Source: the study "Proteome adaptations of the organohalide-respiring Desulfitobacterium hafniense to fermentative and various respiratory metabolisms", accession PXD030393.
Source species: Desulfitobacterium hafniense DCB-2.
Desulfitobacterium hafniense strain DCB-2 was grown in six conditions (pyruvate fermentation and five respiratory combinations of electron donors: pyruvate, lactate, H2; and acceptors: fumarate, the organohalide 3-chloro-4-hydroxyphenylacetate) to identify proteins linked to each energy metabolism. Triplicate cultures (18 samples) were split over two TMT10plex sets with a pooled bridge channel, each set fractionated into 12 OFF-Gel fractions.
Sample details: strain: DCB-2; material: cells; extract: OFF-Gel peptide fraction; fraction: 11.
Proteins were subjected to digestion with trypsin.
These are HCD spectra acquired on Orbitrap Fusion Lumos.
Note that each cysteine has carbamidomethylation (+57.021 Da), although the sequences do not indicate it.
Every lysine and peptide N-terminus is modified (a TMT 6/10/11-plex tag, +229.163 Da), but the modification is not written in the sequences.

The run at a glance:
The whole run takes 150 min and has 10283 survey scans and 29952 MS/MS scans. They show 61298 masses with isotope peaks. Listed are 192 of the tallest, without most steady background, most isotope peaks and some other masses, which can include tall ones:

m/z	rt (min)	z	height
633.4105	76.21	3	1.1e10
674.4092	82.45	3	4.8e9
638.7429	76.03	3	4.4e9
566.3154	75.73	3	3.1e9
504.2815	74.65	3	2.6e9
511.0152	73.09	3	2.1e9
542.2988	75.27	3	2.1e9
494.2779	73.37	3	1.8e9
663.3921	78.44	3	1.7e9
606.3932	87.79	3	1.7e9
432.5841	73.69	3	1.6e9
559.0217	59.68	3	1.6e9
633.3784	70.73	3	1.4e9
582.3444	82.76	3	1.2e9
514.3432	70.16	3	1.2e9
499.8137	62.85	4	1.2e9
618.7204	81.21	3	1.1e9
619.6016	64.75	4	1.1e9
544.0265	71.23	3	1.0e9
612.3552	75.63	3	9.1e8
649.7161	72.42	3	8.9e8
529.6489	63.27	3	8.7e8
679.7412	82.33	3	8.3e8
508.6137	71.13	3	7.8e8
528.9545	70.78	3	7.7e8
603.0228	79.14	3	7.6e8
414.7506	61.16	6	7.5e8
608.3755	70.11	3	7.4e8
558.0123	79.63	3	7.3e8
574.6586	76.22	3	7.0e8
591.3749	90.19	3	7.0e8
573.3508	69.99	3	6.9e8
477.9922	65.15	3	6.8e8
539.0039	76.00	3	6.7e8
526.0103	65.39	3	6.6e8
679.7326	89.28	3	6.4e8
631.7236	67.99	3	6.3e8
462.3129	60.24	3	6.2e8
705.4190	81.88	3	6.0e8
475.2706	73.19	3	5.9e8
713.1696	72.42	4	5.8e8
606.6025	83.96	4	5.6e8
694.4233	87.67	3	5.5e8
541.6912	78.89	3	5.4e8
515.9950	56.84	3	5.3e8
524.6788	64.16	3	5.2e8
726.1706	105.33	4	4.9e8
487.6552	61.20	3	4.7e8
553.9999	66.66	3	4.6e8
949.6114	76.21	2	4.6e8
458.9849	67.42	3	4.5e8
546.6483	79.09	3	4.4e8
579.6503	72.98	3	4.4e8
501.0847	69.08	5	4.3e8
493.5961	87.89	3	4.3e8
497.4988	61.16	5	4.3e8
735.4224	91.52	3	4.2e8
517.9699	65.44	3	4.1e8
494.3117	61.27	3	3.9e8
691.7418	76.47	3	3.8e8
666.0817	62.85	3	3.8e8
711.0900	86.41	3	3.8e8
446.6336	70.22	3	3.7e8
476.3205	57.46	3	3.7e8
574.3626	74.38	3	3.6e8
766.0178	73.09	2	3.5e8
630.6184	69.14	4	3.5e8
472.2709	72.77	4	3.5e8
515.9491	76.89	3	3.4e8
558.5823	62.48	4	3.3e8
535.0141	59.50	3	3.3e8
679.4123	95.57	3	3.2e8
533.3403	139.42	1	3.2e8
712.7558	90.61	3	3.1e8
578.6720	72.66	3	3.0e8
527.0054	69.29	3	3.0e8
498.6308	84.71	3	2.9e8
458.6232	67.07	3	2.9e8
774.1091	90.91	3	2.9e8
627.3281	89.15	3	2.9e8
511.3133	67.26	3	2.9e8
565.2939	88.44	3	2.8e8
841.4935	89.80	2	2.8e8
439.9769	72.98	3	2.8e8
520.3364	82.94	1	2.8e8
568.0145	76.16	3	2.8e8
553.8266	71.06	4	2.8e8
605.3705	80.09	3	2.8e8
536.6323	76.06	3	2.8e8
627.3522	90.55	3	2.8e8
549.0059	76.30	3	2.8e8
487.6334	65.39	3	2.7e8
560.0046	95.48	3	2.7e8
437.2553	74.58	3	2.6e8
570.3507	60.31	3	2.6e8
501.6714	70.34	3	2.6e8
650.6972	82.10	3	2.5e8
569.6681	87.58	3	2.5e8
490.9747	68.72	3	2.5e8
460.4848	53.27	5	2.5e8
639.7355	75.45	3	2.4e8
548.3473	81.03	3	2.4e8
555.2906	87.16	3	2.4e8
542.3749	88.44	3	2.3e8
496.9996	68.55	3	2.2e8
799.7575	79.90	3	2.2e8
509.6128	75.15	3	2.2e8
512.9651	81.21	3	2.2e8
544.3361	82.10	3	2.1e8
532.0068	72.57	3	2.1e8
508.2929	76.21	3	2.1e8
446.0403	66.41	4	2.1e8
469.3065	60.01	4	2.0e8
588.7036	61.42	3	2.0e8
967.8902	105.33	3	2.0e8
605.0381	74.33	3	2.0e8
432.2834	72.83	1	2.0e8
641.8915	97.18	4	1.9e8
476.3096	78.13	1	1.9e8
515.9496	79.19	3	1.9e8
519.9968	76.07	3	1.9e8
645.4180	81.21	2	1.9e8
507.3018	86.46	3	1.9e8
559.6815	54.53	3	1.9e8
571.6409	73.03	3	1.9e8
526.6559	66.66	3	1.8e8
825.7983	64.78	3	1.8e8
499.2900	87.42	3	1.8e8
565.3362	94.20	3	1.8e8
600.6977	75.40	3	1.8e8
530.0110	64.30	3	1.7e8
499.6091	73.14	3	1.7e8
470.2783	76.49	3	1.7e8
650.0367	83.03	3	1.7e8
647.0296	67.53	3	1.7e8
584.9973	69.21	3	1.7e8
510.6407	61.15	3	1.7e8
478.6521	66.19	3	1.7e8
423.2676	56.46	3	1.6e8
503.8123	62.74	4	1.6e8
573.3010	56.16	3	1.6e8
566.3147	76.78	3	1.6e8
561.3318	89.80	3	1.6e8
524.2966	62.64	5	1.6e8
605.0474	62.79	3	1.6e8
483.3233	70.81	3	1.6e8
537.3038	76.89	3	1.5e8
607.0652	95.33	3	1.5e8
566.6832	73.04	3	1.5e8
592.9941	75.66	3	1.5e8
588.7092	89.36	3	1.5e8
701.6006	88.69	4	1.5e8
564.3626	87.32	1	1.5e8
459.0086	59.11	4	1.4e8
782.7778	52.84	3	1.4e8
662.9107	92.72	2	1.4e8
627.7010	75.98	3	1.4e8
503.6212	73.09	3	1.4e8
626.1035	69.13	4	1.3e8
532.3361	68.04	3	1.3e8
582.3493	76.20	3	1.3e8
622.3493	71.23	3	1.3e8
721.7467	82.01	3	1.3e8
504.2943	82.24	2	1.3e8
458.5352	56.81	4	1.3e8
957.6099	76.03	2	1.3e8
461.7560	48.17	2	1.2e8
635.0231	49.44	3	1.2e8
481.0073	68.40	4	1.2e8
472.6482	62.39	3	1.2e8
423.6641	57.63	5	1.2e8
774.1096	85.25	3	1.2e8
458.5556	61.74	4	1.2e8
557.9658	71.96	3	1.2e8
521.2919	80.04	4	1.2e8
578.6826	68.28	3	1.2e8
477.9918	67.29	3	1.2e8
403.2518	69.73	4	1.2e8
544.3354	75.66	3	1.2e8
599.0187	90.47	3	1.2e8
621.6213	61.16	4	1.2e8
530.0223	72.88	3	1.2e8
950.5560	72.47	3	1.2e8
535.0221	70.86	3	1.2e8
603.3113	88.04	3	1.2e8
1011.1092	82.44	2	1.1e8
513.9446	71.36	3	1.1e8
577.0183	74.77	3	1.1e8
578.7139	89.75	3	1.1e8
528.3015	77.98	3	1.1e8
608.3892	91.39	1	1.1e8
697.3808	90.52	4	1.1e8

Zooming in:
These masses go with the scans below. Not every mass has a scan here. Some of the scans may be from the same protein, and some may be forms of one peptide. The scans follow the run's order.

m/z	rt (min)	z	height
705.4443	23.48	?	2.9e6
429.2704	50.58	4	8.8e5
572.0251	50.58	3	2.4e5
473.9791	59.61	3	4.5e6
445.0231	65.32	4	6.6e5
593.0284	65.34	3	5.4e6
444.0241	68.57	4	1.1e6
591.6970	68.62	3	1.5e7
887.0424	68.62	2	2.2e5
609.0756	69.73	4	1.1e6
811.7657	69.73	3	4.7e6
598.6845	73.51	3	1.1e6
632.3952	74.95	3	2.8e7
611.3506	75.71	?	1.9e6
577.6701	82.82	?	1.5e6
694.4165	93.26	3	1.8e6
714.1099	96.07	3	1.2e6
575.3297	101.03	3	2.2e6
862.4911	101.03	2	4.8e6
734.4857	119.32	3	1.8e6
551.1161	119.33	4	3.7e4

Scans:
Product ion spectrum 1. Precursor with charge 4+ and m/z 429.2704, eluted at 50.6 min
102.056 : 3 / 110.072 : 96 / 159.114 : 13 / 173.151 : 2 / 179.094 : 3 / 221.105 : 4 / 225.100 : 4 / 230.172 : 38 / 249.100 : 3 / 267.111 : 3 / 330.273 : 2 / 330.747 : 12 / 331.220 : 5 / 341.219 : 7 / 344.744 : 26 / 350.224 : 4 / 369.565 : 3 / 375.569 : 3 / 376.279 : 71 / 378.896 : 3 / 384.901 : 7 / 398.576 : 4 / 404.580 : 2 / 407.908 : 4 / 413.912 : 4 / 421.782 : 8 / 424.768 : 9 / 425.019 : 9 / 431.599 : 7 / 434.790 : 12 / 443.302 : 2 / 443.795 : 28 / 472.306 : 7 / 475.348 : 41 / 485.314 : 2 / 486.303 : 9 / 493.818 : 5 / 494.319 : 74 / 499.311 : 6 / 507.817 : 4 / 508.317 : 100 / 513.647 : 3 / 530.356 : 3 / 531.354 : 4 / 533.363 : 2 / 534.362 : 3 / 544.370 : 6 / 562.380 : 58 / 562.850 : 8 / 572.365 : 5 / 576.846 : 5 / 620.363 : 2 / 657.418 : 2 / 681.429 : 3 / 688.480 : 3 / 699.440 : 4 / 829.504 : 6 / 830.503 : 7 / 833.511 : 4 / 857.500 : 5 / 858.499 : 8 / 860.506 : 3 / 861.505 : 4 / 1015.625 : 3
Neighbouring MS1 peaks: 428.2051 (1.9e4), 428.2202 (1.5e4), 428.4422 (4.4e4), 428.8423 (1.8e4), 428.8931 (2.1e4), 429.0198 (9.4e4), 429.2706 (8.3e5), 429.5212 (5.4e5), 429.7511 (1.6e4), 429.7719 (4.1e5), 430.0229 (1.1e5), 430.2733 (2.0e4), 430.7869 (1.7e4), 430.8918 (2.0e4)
Marked peaks: y1 = 376.279 | y2 = 475.348 | y3 = 562.380 | y4 = 699.440 | y4++ = 350.224 | b1 = 331.220 | b2 = 688.480 | b2++ = 344.744 | b4++ = 443.795 | b5 = 1015.625 | b5++ = 508.317 | b6++ = 576.846 | b6+++ = 384.901 | b7++ = 620.363 | b7+++ = 413.912 | y3-H2O = 544.370 | y4-H2O = 681.429 | y4-H2O++ = 341.219 | b4-H2O++ = 434.790 | b5-H2O++ = 499.311 | precursor-H2O++++ = 424.768 | HS internal = 225.100 | Q(deam)H internal = 267.111 | immonium H = 110.072 | whole tag = 230.172 | precursor-H2O++++ isotope = 425.019
Likeliest peptide: TKPTQ(deam)HSVK (confidence 0.99)

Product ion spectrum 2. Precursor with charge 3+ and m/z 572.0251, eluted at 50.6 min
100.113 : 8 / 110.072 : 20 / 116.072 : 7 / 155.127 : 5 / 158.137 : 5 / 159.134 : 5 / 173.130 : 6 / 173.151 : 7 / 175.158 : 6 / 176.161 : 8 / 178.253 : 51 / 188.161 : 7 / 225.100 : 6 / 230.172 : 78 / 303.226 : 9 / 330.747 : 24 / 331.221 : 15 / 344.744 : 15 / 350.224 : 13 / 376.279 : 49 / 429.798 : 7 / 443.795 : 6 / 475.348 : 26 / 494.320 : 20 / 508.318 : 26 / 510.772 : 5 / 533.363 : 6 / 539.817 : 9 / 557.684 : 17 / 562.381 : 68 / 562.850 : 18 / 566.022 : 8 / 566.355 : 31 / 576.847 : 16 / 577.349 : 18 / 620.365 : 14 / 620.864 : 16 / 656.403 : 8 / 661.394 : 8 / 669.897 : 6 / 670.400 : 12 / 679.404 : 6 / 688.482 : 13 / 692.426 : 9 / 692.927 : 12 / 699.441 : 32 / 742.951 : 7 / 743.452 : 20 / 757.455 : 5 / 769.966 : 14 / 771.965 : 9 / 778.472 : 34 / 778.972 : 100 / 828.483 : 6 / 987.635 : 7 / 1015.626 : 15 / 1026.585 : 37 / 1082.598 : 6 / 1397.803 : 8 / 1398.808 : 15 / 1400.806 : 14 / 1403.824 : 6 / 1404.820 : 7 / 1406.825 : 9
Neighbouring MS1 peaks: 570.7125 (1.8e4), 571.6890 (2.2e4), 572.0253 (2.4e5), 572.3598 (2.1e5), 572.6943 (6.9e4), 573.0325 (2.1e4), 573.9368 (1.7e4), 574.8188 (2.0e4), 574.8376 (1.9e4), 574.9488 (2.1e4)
The same neutral mass as scan 1, at another charge and at about the same time. Recurring here: that scan's b5++, b6++, b7++, y1, y2, y3, y4 and y4++.
Marked peaks: y1 = 376.279 | y2 = 475.348 | y3 = 562.381 | y4 = 699.441 | y4++ = 350.224 | y5 = 828.483 | y7 = 1026.585 | y8++ = 692.426 | b1 = 331.221 | b2 = 688.482 | b2++ = 344.744 | b4++ = 443.795 | b5 = 1015.626 | b5++ = 508.318 | b6++ = 576.847 | b7++ = 620.365 | b8++ = 669.897 | a1 = 303.226 | a5 = 987.635 | precursor-H2O+++ = 566.022 | precursor-NH3+++ = 566.355 | HS internal = 225.100 | immonium H = 110.072 | whole tag = 230.172 | b6++ isotope = 577.349 | b7++ isotope = 620.864 | y8++ isotope = 692.927
Likeliest peptide: TKPTQ(deam)HSVK (confidence 0.99)

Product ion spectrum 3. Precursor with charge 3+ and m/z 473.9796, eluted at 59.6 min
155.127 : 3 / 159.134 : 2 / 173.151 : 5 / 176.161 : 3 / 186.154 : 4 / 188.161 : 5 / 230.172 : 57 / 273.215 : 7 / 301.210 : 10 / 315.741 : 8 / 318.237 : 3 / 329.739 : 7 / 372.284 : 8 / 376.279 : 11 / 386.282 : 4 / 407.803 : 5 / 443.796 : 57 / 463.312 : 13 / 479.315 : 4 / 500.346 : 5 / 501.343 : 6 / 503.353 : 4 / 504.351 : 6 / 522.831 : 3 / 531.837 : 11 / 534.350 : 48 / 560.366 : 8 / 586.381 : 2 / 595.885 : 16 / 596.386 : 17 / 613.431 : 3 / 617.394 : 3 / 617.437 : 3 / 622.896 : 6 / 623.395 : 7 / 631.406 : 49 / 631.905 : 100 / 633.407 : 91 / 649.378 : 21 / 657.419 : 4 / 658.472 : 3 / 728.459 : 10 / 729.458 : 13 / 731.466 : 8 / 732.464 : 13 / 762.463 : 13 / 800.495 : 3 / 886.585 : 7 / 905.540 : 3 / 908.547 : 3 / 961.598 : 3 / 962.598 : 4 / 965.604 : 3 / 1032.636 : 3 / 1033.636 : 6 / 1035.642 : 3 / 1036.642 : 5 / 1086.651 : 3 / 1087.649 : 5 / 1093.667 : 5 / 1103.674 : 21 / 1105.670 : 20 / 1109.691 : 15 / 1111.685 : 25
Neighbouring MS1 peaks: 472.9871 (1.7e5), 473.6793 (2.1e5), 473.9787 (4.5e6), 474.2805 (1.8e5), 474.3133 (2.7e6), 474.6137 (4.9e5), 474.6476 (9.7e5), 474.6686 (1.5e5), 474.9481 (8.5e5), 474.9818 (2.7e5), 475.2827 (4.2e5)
Marked peaks: y1 = 376.279 | y2 = 463.312 | y3 = 534.350 | y4 = 649.378 | y5 = 762.463 | y6++ = 560.366 | b1 = 301.210 | b2 = 658.472 | b2++ = 329.739 | b3++ = 386.282 | b4 = 886.585 | b4++ = 443.796 | b5++ = 479.315 | b6++ = 522.831 | a1 = 273.215 | KID internal = 586.381 | KIDA internal = 657.419 | whole tag = 230.172
Likeliest peptide: AKIDASK (confidence 0.95)

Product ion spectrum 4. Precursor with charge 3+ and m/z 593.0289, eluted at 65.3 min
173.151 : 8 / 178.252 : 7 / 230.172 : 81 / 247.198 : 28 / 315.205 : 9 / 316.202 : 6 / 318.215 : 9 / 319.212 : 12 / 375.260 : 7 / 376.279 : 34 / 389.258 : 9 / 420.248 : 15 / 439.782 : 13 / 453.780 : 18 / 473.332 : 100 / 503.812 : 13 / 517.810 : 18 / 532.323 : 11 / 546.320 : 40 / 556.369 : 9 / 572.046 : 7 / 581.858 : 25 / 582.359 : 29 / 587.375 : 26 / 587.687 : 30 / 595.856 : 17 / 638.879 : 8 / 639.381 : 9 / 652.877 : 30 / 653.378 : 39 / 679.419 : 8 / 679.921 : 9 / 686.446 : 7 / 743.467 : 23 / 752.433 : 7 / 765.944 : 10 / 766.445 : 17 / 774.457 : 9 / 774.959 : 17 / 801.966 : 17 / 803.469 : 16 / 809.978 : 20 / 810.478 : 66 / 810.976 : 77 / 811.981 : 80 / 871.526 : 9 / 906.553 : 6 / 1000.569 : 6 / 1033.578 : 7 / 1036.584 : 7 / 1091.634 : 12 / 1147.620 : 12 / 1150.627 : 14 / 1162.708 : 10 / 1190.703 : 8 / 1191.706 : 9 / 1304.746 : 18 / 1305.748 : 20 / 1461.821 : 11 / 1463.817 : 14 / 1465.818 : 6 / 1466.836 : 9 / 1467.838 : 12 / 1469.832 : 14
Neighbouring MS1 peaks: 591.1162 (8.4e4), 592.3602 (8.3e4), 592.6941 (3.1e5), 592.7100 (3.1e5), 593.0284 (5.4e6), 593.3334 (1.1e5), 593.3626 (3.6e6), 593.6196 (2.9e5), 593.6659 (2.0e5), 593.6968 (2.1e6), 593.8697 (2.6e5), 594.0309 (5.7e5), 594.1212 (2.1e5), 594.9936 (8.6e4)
Marked peaks: y1 = 376.279 | y2 = 473.332 | y3 = 587.375 | y4 = 686.446 | y5 = 743.467 | y6 = 871.526 | y7 = 1000.569 | y8++ = 679.419 | b1 = 420.248 | b2++ = 389.258 | b3 = 906.553 | b3++ = 453.780 | b4++ = 517.810 | b5 = 1091.634 | b5++ = 546.320 | b6 = 1190.703 | b6++ = 595.856 | b7 = 1304.746 | b7++ = 652.877 | a6 = 1162.708 | whole tag = 230.172 | b7++ isotope = 653.378 | y8++ isotope = 679.921 | b6 isotope = 1191.706 | b7 isotope = 1305.748
Likeliest peptide: W(kyn)KEQGVNPK (confidence 0.90)

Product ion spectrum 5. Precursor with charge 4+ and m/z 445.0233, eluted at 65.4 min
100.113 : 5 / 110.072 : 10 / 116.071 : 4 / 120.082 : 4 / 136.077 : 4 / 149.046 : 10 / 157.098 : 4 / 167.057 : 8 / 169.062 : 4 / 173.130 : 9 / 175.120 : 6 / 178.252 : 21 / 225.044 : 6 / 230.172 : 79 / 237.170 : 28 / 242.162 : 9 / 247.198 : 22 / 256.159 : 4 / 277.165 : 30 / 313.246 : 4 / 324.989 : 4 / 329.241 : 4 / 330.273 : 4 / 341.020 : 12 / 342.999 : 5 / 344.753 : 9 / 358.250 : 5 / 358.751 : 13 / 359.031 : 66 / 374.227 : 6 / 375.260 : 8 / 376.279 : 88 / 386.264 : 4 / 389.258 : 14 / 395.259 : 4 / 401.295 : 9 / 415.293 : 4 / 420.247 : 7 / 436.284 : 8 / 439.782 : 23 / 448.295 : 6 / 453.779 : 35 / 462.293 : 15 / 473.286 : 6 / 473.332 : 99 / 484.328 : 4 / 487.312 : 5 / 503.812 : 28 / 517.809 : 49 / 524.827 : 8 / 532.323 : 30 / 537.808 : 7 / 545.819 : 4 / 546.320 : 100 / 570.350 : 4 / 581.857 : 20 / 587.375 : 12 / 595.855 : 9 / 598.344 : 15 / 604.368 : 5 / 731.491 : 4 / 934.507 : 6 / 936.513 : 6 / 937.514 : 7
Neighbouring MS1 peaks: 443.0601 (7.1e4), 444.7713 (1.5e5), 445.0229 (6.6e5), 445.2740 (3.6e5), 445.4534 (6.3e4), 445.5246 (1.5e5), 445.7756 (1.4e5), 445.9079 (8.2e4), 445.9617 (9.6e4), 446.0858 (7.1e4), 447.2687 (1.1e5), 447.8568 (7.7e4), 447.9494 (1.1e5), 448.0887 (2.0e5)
The same neutral mass as scan 4, at another charge and at about the same time. Shared peaks include scan 4's b2++, b3++, b4++, b5++, b6++, y1, y2 and y3.
Marked peaks: y1 = 376.279 | y2 = 473.332 | y2++ = 237.170 | y3 = 587.375 | b1 = 420.247 | b2++ = 389.258 | b3++ = 453.779 | b4++ = 517.809 | b5++ = 546.320 | b6++ = 595.855 | y3-NH3 = 570.350 | b5-NH3++ = 537.808 | GV internal = 157.098 | KE internal = 487.312 | whole tag = 230.172
Likeliest peptide: W(kyn)KEQGVNPK (confidence 0.90)

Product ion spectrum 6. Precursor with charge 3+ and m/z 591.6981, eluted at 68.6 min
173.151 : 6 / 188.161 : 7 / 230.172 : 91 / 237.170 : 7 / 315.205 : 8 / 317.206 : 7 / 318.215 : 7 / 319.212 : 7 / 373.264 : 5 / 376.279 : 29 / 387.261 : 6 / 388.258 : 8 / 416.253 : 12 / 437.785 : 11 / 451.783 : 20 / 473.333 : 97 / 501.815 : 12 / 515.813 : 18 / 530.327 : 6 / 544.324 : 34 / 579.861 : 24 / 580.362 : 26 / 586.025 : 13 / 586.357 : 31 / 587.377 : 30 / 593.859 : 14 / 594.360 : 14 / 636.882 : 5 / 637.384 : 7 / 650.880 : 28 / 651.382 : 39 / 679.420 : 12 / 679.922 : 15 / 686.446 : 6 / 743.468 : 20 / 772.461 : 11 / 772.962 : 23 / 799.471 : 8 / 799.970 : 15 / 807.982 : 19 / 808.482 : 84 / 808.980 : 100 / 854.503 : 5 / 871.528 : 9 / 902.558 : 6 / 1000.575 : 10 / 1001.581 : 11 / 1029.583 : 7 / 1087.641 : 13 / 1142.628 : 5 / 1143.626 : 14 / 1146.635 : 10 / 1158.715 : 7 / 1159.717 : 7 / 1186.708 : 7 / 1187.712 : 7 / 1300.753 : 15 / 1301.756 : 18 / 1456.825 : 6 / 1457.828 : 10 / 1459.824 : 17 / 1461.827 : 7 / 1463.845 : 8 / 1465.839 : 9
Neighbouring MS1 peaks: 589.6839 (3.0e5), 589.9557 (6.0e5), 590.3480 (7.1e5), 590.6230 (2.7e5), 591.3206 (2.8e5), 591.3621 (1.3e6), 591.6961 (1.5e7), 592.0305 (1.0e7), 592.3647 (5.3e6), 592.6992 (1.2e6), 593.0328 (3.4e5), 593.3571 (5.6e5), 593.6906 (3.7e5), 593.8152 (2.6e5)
Against scan 5, this peptide measures about 3.99 Da lighter. The peaks in common include scan 5's y1, y2, y2++ and y3. Shifted by that mass, divided by the ion's charge: that scan's b1 to 416.253, b2++ to 387.261, b3++ to 451.783, b4++ to 515.813, b5++ to 544.324.
Marked peaks: y1 = 376.279 | y2 = 473.333 | y2++ = 237.170 | y3 = 587.377 | y4 = 686.446 | y5 = 743.468 | y6 = 871.528 | y7 = 1000.575 | y8++ = 679.420 | b1 = 416.253 | b2++ = 387.261 | b3 = 902.558 | b3++ = 451.783 | b4++ = 515.813 | b5 = 1087.641 | b5++ = 544.324 | b6 = 1186.708 | b6++ = 593.859 | b7 = 1300.753 | b7++ = 650.880 | y6-NH3 = 854.503 | a1 = 388.258 | a6 = 1158.715 | precursor-NH3+++ = 586.025 | whole tag = 230.172 | b6++ isotope = 594.360 | b7++ isotope = 651.382 | y8++ isotope = 679.922 | y7 isotope = 1001.581 | a6 isotope = 1159.717 | b6 isotope = 1187.712 | b7 isotope = 1301.756
Likeliest peptide: WKEQGVNPK (confidence 0.99)

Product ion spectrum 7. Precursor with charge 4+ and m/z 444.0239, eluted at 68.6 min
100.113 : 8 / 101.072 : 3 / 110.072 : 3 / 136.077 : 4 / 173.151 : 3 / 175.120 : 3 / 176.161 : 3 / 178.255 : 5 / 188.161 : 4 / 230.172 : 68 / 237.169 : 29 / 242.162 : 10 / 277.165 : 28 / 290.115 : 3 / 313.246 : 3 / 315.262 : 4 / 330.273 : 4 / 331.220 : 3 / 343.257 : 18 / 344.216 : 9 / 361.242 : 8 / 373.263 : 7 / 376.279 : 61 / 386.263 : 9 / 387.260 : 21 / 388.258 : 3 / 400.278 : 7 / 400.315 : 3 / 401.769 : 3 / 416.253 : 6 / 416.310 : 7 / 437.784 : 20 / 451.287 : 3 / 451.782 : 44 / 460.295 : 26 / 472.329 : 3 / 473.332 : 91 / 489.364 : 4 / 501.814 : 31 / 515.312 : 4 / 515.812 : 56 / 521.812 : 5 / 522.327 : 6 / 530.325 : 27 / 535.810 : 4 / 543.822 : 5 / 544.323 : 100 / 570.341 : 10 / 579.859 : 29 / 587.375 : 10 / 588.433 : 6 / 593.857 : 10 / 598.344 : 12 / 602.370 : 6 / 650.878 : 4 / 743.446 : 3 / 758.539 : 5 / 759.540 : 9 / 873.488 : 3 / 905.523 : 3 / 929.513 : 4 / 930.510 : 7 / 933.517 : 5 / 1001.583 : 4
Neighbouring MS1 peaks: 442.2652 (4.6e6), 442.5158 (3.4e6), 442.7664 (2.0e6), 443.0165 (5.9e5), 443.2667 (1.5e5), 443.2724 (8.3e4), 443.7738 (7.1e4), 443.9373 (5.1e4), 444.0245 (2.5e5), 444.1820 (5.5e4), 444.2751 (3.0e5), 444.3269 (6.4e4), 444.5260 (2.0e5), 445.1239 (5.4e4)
The same neutral mass as scan 6, in a different charge state and at about the same time. Shared peaks include scan 6's b4++, b5++, b6++, b7++, y1, y2, y2++ and y3.
Marked peaks: y1 = 376.279 | y2 = 473.332 | y2++ = 237.169 | y3 = 587.375 | b1 = 416.253 | b2++ = 387.260 | b3++ = 451.782 | b4++ = 515.812 | b5++ = 544.323 | b6++ = 593.857 | b7++ = 650.878 | b5-NH3++ = 535.810 | a1 = 388.258 | immonium Q = 101.072 | whole tag = 230.172
Likeliest peptide: WKEQGVNPK (confidence 0.99)

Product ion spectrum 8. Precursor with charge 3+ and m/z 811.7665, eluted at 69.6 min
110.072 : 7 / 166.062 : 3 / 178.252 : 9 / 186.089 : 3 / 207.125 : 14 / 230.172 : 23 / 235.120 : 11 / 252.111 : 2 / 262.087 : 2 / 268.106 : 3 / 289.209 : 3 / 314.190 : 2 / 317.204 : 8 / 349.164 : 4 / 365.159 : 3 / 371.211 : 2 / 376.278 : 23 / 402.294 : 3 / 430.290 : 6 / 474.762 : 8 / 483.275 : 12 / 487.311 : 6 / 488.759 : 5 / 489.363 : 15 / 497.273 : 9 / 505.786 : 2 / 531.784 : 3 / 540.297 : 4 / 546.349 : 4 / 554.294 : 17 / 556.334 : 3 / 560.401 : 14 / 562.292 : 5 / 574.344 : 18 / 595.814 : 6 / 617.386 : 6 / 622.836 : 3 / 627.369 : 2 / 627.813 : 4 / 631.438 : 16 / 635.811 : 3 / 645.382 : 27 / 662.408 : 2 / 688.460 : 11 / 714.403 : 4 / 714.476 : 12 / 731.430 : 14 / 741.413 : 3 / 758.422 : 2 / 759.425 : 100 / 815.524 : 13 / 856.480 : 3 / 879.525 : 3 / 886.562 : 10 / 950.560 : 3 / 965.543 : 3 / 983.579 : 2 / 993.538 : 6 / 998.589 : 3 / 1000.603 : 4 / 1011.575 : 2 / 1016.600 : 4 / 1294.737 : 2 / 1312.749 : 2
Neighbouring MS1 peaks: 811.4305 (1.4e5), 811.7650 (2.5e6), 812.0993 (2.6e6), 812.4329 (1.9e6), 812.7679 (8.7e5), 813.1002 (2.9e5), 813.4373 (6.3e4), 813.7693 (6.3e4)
Marked peaks: y1 = 376.278 | y2 = 489.363 | y3 = 560.401 | y4 = 631.438 | y6 = 879.525 | y7 = 950.560 | b1 = 317.204 | b2 = 430.290 | b3 = 487.311 | b4 = 574.344 | b5 = 645.382 | b6 = 759.425 | b7 = 856.480 | b8 = 993.538 | b8++ = 497.273 | b9++ = 554.294 | b10++ = 635.811 | y5-CH4SO = 714.476 | y6-CH4SO = 815.524 | y7-CH4SO = 886.562 | y8-CH4SO = 1000.603 | b4-H2O = 556.334 | b5-H2O = 627.369 | b6-H2O = 741.413 | b8-NH3++ = 488.759 | a1 = 289.209 | a2 = 402.294 | a4 = 546.349 | a5 = 617.386 | a6 = 731.430 | a8 = 965.543 | AN internal = 186.089 | PH-CO internal = 207.125 | PH internal = 235.120 | HN internal = 252.111 | NPH internal = 349.164 | immonium H = 110.072 | whole tag = 230.172
Likeliest peptide: SLGSANPHNM(diox)VNATM(ox)AALK (confidence 0.90)

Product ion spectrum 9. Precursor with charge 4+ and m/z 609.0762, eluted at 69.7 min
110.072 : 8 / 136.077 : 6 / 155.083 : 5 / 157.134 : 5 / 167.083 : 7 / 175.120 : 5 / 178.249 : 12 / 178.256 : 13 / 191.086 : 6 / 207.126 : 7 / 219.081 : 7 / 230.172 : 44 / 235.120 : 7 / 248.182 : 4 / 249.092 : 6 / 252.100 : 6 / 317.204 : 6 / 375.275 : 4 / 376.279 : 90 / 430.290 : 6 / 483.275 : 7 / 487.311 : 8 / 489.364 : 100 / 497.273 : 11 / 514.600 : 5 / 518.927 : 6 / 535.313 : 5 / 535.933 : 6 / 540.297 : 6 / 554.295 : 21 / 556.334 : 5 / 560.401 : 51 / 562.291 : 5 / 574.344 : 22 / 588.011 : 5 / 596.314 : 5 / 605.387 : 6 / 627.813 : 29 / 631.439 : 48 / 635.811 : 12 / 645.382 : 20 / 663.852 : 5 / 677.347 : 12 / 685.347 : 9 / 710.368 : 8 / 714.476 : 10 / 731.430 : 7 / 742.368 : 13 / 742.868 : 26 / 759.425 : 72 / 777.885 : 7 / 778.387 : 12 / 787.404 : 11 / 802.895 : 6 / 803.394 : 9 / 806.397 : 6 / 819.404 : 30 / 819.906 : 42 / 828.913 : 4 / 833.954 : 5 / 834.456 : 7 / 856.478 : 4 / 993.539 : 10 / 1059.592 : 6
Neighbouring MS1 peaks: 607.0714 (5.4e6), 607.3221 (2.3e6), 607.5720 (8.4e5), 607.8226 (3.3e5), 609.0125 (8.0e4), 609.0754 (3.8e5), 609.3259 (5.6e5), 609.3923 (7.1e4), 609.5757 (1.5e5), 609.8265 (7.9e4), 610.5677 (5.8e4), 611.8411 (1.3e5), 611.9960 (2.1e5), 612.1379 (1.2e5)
Same neutral mass as scan 8, in a different charge state and at about the same time. The peaks in common include that scan's b8, b8++, b9++, b10++, y1, y2, y3 and y4.
Marked peaks: y1 = 376.279 | y2 = 489.364 | y3 = 560.401 | y4 = 631.439 | y10++ = 663.852 | b1 = 317.204 | b2 = 430.290 | b3 = 487.311 | b4 = 574.344 | b5 = 645.382 | b6 = 759.425 | b7 = 856.478 | b8 = 993.539 | b8++ = 497.273 | b9++ = 554.295 | b10++ = 635.811 | b11++ = 685.347 | b12++ = 742.368 | b13++ = 777.885 | y5-CH4SO = 714.476 | b4-H2O = 556.334 | b14-H2O++ = 819.404 | a6 = 731.430 | M(ox)A-CO internal = 191.086 | PH-CO internal = 207.126 | M(ox)A internal = 219.081 | PH internal = 235.120 | TM(ox) internal = 249.092 | immonium H = 110.072 | whole tag = 230.172 | b13++ isotope = 778.387 | b14-H2O++ isotope = 819.906
Likeliest peptide: SLGSANPHNM(diox)VNATM(ox)AALK (confidence 0.90)

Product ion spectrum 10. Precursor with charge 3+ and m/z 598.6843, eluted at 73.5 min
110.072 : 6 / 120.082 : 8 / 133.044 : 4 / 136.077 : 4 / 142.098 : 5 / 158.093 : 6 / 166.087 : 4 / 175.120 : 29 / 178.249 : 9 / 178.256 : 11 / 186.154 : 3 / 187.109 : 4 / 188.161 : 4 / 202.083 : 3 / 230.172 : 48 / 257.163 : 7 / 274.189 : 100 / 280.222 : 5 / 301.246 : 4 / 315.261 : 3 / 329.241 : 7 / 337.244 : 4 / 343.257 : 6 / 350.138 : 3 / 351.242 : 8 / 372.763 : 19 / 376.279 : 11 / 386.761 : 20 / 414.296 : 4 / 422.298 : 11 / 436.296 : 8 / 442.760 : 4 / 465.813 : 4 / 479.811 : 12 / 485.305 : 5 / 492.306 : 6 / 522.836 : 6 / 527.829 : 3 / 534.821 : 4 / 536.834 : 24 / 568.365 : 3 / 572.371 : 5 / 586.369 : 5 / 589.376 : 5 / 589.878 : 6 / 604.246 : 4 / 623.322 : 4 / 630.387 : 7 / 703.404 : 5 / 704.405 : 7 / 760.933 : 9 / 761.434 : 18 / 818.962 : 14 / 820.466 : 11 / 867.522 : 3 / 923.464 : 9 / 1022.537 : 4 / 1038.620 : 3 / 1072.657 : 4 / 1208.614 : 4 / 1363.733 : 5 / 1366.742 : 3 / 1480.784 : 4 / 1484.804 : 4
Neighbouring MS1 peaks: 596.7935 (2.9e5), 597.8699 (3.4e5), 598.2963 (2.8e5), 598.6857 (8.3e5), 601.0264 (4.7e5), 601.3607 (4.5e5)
Marked peaks: y1 = 175.120 | y2 = 274.189 | y5 = 623.322 | y8 = 923.464 | y9 = 1022.537 | b2++ = 351.242 | b3++ = 386.761 | b4++ = 436.296 | b5++ = 479.811 | b6 = 1072.657 | b6++ = 536.834 | b7++ = 586.369 | b10++ = 760.933 | y1-NH3 = 158.093 | y2-NH3 = 257.163 | b6-H2O++ = 527.829 | VS internal = 187.109 | SN internal = 202.083 | SFD internal = 350.138 | immonium F = 120.082 | whole tag = 230.172
Likeliest peptide: KNAVSNVSFDVR (confidence 0.99)

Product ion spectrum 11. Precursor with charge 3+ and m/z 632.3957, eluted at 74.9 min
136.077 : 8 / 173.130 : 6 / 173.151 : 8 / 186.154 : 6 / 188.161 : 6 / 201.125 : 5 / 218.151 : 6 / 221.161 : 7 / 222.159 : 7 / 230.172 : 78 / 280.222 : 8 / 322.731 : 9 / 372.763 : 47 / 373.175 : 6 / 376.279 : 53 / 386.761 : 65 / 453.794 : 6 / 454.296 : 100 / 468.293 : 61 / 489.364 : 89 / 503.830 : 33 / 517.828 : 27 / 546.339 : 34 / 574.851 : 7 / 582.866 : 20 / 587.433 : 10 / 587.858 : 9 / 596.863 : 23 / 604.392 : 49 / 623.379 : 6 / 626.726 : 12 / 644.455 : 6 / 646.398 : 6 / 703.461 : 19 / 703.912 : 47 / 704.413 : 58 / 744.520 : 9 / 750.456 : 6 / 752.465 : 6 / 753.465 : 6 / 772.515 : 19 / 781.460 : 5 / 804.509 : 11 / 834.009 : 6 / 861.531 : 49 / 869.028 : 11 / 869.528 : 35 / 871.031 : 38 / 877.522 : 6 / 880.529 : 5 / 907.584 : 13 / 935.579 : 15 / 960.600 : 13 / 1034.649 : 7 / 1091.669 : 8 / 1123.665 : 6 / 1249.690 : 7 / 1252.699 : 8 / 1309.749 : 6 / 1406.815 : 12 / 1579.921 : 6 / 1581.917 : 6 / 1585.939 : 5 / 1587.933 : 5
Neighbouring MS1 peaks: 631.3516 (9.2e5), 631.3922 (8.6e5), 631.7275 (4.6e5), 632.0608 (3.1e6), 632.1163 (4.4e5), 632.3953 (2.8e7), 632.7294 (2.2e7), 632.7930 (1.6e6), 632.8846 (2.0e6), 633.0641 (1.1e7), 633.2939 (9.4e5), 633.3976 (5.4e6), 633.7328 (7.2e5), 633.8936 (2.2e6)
Marked peaks: y1 = 376.279 | y2 = 489.364 | y3 = 604.392 | y4 = 703.461 | y5 = 804.509 | y6 = 861.531 | y7 = 960.600 | y8 = 1123.665 | b1 = 587.433 | b2 = 644.455 | b2++ = 322.731 | b3 = 772.515 | b3++ = 386.761 | b4 = 935.579 | b4++ = 468.293 | b5 = 1034.649 | b5++ = 517.828 | b6 = 1091.669 | b6++ = 546.339 | b7++ = 596.863 | b8++ = 646.398 | b9 = 1406.815 | b9++ = 703.912 | b7-H2O++ = 587.858 | a3 = 744.520 | a4 = 907.584 | precursor-NH3+++ = 626.726 | TV-CO internal = 173.130 | TV internal = 201.125 | GTVD internal = 373.175 | immonium Y = 136.077 | whole tag = 230.172 | b9++ isotope = 704.413
Likeliest peptide: KGQYVGTVDIK (confidence 0.99)

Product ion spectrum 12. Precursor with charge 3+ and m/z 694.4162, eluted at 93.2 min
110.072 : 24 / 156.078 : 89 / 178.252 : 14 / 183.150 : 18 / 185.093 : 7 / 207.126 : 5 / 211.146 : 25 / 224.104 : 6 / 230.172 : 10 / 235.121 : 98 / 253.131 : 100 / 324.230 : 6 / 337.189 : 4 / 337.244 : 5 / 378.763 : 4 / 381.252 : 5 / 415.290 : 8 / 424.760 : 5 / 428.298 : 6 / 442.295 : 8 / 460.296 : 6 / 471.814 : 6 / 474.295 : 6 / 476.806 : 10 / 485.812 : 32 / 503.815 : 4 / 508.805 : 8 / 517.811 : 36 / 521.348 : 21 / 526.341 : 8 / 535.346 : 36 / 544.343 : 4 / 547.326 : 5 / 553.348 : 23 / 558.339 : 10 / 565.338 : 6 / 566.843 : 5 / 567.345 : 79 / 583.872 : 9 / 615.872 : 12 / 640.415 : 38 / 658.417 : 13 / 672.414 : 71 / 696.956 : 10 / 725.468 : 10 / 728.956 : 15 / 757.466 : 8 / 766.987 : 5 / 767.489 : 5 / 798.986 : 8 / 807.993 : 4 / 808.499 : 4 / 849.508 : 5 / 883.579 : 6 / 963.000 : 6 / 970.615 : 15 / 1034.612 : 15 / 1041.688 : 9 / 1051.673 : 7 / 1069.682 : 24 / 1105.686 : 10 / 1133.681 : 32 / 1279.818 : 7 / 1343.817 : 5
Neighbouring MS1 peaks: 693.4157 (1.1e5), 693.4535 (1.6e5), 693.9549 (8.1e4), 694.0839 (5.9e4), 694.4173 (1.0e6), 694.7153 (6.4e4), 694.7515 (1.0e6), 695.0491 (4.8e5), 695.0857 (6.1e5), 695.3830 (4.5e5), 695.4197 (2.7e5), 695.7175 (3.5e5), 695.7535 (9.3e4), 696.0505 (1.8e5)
Marked peaks: y1 = 156.078 | y2 = 253.131 | b3++ = 424.760 | b4++ = 474.295 | b5 = 1034.612 | b5++ = 517.811 | b6 = 1133.681 | b6++ = 567.345 | b7++ = 615.872 | b8 = 1343.817 | b8++ = 672.414 | b9++ = 728.956 | b10++ = 757.466 | b11++ = 807.993 | y2-H2O = 235.121 | b4-CH4SO = 883.579 | b5-CH4SO = 970.615 | b5-H2O++ = 508.805 | b6-CH4SO = 1069.682 | b6-H2O++ = 558.339 | b8-CH4SO = 1279.818 | b11-H2O++ = 798.986 | b12-H2O++ = 849.508 | a6 = 1105.686 | PL-CO internal = 183.150 | PL internal = 211.146 | PLI internal = 324.230 | PLIG internal = 381.252 | immonium H = 110.072 | whole tag = 230.172 | b11++ isotope = 808.499
Likeliest peptide: KNM(ox)VSVPLIGTTIPH (confidence 0.99)

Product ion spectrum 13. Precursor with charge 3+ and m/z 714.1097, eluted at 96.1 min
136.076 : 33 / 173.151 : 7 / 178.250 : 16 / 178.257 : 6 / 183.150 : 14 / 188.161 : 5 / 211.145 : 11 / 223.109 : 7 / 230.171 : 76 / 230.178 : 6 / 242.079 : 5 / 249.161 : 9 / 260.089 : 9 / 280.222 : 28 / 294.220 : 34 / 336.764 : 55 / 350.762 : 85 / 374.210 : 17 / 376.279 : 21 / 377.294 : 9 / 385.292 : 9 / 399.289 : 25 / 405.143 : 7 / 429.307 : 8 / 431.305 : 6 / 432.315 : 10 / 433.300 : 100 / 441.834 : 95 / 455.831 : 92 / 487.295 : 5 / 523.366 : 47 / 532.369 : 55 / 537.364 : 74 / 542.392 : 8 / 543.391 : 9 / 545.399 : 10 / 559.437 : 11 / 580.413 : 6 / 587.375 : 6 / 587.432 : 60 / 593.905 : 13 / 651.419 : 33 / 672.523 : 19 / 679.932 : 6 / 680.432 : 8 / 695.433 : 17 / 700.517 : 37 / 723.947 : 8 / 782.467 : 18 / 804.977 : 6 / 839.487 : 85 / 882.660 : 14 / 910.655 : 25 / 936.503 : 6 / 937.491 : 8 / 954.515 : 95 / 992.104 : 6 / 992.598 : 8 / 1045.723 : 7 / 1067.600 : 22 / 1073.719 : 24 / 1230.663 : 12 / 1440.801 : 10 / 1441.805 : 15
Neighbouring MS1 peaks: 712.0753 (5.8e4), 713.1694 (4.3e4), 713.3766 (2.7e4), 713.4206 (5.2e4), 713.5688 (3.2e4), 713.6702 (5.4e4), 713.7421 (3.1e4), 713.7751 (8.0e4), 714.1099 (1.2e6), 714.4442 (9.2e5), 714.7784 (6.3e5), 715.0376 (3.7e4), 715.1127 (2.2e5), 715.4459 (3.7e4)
Marked peaks: y1 = 376.279 | y2 = 433.300 | y3 = 532.369 | y4 = 695.433 | y5 = 782.467 | y6 = 839.487 | y7 = 954.515 | y8 = 1067.600 | y9 = 1230.663 | y11 = 1440.801 | b1 = 587.432 | b1++ = 294.220 | b2 = 700.517 | b2++ = 350.762 | b3++ = 399.289 | b4 = 910.655 | b4++ = 455.831 | b5 = 1073.719 | b5++ = 537.364 | b6++ = 593.905 | b7++ = 651.419 | b8++ = 679.932 | b10++ = 804.977 | y7-H2O = 936.503 | y7-NH3 = 937.491 | a1 = 559.437 | a2 = 672.523 | a4 = 882.660 | a5 = 1045.723 | IP-CO internal = 183.150 | IP internal = 211.145 | N(deam)GS-H2O internal = 242.079 | N(deam)GS internal = 260.089 | PIY internal = 374.210 | IPIY internal = 487.295 | immonium Y = 136.076 | whole tag = 230.171 | b8++ isotope = 680.432 | y11 isotope = 1441.805
Likeliest peptide: KIPIYIN(deam)GSYVGK (confidence 0.99)

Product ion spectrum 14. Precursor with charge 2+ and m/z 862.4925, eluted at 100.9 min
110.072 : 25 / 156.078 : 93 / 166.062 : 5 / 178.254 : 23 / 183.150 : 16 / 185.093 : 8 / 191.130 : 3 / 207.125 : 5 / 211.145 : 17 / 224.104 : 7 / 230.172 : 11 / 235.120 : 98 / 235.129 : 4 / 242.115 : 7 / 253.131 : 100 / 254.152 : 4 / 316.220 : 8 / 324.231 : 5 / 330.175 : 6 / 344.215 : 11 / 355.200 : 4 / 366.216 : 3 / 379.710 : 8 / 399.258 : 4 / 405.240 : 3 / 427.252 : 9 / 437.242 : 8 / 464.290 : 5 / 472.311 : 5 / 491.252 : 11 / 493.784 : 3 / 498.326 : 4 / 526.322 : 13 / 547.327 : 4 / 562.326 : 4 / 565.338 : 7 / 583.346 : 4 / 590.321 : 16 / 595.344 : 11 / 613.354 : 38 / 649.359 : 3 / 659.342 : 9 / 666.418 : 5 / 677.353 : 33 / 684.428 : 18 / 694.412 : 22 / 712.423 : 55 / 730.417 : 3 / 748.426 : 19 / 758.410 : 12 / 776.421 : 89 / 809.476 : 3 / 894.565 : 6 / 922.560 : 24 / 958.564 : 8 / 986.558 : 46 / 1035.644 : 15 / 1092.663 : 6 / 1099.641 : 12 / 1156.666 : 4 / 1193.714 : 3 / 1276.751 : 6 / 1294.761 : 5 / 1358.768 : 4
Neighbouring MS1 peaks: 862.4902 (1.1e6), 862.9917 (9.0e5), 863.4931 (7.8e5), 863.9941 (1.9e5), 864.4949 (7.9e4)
Relative to scan 12, this peptide measures about 357.26 Da lighter. Recurring here: scan 12's y1 and y2. Shifted by that mass: that scan's b5 to 677.353 (b4 here), b6 to 776.421 (b5 here), b8 to 986.558 (b7 here).
Marked peaks: y1 = 156.078 | y2 = 253.131 | y3 = 366.216 | b1 = 344.215 | b2 = 491.252 | b3 = 590.321 | b4 = 677.353 | b5 = 776.421 | b7 = 986.558 | b8 = 1099.641 | b9 = 1156.666 | b11 = 1358.768 | y2-H2O = 235.120 | b2-CH4SO = 427.252 | b3-CH4SO = 526.322 | b4-CH4SO = 613.354 | b4-H2O = 659.342 | b5-CH4SO = 712.423 | b5-H2O = 758.410 | b6-CH4SO = 809.476 | b7-CH4SO = 922.560 | b8-CH4SO = 1035.644 | b9-CH4SO = 1092.663 | b10-CH4SO = 1193.714 | b11-CH4SO = 1294.761 | a1 = 316.220 | a3 = 562.326 | a4 = 649.359 | a5 = 748.426 | a7 = 958.564 | PL-CO internal = 183.150 | PL internal = 211.145 | PLI internal = 324.231 | PLIGTT internal = 583.346 | immonium H = 110.072 | whole tag = 230.172
Likeliest peptide: NM(ox)VSVPLIGTTIPH (confidence 0.99)

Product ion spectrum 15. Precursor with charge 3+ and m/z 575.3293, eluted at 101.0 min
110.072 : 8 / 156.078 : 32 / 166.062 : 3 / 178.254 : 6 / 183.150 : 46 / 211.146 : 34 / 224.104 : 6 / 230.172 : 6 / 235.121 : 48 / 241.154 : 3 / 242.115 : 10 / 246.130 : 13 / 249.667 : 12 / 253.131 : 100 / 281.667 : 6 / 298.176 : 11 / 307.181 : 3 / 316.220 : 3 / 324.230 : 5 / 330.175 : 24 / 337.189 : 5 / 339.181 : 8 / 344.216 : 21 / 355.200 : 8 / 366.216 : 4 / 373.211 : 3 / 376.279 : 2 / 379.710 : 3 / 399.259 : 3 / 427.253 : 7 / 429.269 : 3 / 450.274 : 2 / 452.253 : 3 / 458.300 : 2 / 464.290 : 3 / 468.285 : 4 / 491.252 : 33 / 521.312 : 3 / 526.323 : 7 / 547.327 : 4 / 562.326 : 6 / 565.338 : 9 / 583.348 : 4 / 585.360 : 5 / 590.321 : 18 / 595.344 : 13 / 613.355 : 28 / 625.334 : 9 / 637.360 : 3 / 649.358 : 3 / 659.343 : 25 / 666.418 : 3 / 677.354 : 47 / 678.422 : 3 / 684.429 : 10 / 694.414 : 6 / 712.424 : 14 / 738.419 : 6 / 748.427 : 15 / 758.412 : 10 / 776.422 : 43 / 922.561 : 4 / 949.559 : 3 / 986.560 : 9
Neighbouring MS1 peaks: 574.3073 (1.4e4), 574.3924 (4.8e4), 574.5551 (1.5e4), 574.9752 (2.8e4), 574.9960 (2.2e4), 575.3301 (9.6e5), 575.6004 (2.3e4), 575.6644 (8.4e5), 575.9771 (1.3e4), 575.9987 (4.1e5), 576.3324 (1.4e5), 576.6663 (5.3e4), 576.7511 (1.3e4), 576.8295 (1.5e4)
The same neutral mass as scan 14, at another charge and at about the same time. Shared peaks include scan 14's b2, b3, b4, b5, b7, y1, y2 and y3.
Marked peaks: y1 = 156.078 | y2 = 253.131 | y3 = 366.216 | y6 = 625.334 | y7 = 738.419 | b1 = 344.216 | b2 = 491.252 | b3 = 590.321 | b4 = 677.354 | b5 = 776.422 | b7 = 986.560 | y2-H2O = 235.121 | b2-CH4SO = 427.253 | b3-CH4SO = 526.323 | b4-CH4SO = 613.355 | b4-H2O = 659.343 | b5-CH4SO = 712.424 | b5-H2O = 758.412 | b7-CH4SO = 922.561 | a1 = 316.220 | a3 = 562.326 | a4 = 649.358 | a5 = 748.427 | PL-CO internal = 183.150 | PL internal = 211.146 | PLI internal = 324.230 | IGTT internal = 373.211 | PLIGTT internal = 583.348 | immonium H = 110.072 | whole tag = 230.172
Likeliest peptide: NM(ox)VSVPLIGTTIPH (confidence 0.99)

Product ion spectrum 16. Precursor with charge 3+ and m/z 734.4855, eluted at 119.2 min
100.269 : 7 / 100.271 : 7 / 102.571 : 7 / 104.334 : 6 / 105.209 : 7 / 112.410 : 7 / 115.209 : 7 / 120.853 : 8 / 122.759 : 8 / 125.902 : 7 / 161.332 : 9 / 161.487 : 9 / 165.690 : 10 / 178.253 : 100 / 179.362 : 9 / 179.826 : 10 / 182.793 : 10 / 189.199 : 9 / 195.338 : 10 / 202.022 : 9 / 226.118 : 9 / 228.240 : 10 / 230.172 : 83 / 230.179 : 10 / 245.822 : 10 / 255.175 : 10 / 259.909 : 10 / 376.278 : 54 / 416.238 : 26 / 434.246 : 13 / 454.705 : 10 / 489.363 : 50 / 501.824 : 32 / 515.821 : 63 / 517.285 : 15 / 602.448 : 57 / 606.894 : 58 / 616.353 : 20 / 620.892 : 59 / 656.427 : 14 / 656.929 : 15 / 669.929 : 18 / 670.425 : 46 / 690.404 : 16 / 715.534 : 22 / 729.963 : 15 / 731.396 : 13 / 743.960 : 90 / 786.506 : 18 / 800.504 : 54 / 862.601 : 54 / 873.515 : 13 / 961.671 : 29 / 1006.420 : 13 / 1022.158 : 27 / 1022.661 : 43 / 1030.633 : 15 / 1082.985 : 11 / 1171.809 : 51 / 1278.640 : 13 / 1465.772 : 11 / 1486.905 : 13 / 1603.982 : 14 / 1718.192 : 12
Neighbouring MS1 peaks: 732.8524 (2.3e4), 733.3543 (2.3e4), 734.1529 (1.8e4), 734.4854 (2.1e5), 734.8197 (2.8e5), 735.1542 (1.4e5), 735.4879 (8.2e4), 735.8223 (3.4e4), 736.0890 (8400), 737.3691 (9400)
Marked peaks: y1 = 376.278 | y2 = 489.363 | y3 = 602.448 | y4 = 715.534 | y5 = 862.601 | y6 = 961.671 | y8 = 1171.809 | b2 = 416.238 | b3 = 517.285 | b4 = 616.353 | b6 = 1030.633 | b6++ = 515.821 | b8++ = 620.892 | b9++ = 670.425 | b10 = 1486.905 | b10++ = 743.960 | b11++ = 800.504 | whole tag = 230.172
Likeliest peptide: GETVGKPLVFLILK (confidence 0.99)

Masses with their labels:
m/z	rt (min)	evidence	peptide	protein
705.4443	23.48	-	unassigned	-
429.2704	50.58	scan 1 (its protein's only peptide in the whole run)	TKPTQ(deam)HSVK	pyrG (rests on one peptide)
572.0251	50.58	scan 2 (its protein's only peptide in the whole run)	TKPTQ(deam)HSVK	pyrG (rests on one peptide)
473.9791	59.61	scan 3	AKIDASK	rpsE
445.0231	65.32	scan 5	W(kyn)KEQGVNPK	folD2
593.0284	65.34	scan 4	W(kyn)KEQGVNPK	folD2
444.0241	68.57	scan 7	WKEQGVNPK	folD2
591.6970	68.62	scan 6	WKEQGVNPK	folD2
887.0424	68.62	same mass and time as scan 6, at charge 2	WKEQGVNPK	folD2
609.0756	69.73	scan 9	SLGSANPHNM(diox)VNATM(ox)AALK	rpsE
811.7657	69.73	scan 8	SLGSANPHNM(diox)VNATM(ox)AALK	rpsE
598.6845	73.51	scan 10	KNAVSNVSFDVR	ABC transporter related (B8FSS8)
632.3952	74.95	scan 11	KGQYVGTVDIK	ABC transporter related (B8FSS8)
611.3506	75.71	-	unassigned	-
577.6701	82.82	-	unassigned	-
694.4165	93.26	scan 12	KNM(ox)VSVPLIGTTIPH	rpsE
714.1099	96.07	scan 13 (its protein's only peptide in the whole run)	KIPIYIN(deam)GSYVGK	PEGA domain-containing protein (B8FUM9) (rests on one peptide)
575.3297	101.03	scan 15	NM(ox)VSVPLIGTTIPH	rpsE
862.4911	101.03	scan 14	NM(ox)VSVPLIGTTIPH	rpsE
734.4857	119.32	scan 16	GETVGKPLVFLILK	folD2
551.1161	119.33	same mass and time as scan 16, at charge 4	GETVGKPLVFLILK	folD2

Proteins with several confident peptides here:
- Scans 3, 8, 9, 12, 14 and 15: 4 peptides of Small ribosomal subunit protein uS5 (rpsE, B8G1Y3). These scans cover residues 2-8, 69-83 and 127-145 of its 166 residues.
- Scans 4, 5, 6, 7 and 16: 2 peptides of Bifunctional protein FolD 2 (folD2, Q24UZ7). These scans cover residues 25-33 and 166-179 of its 284 residues.
- Scans 10 and 11: 2 peptides of ABC transporter related (Dhaf_2258, B8FSS8). These scans cover residues 216-226 and 272-283 of its 514 residues.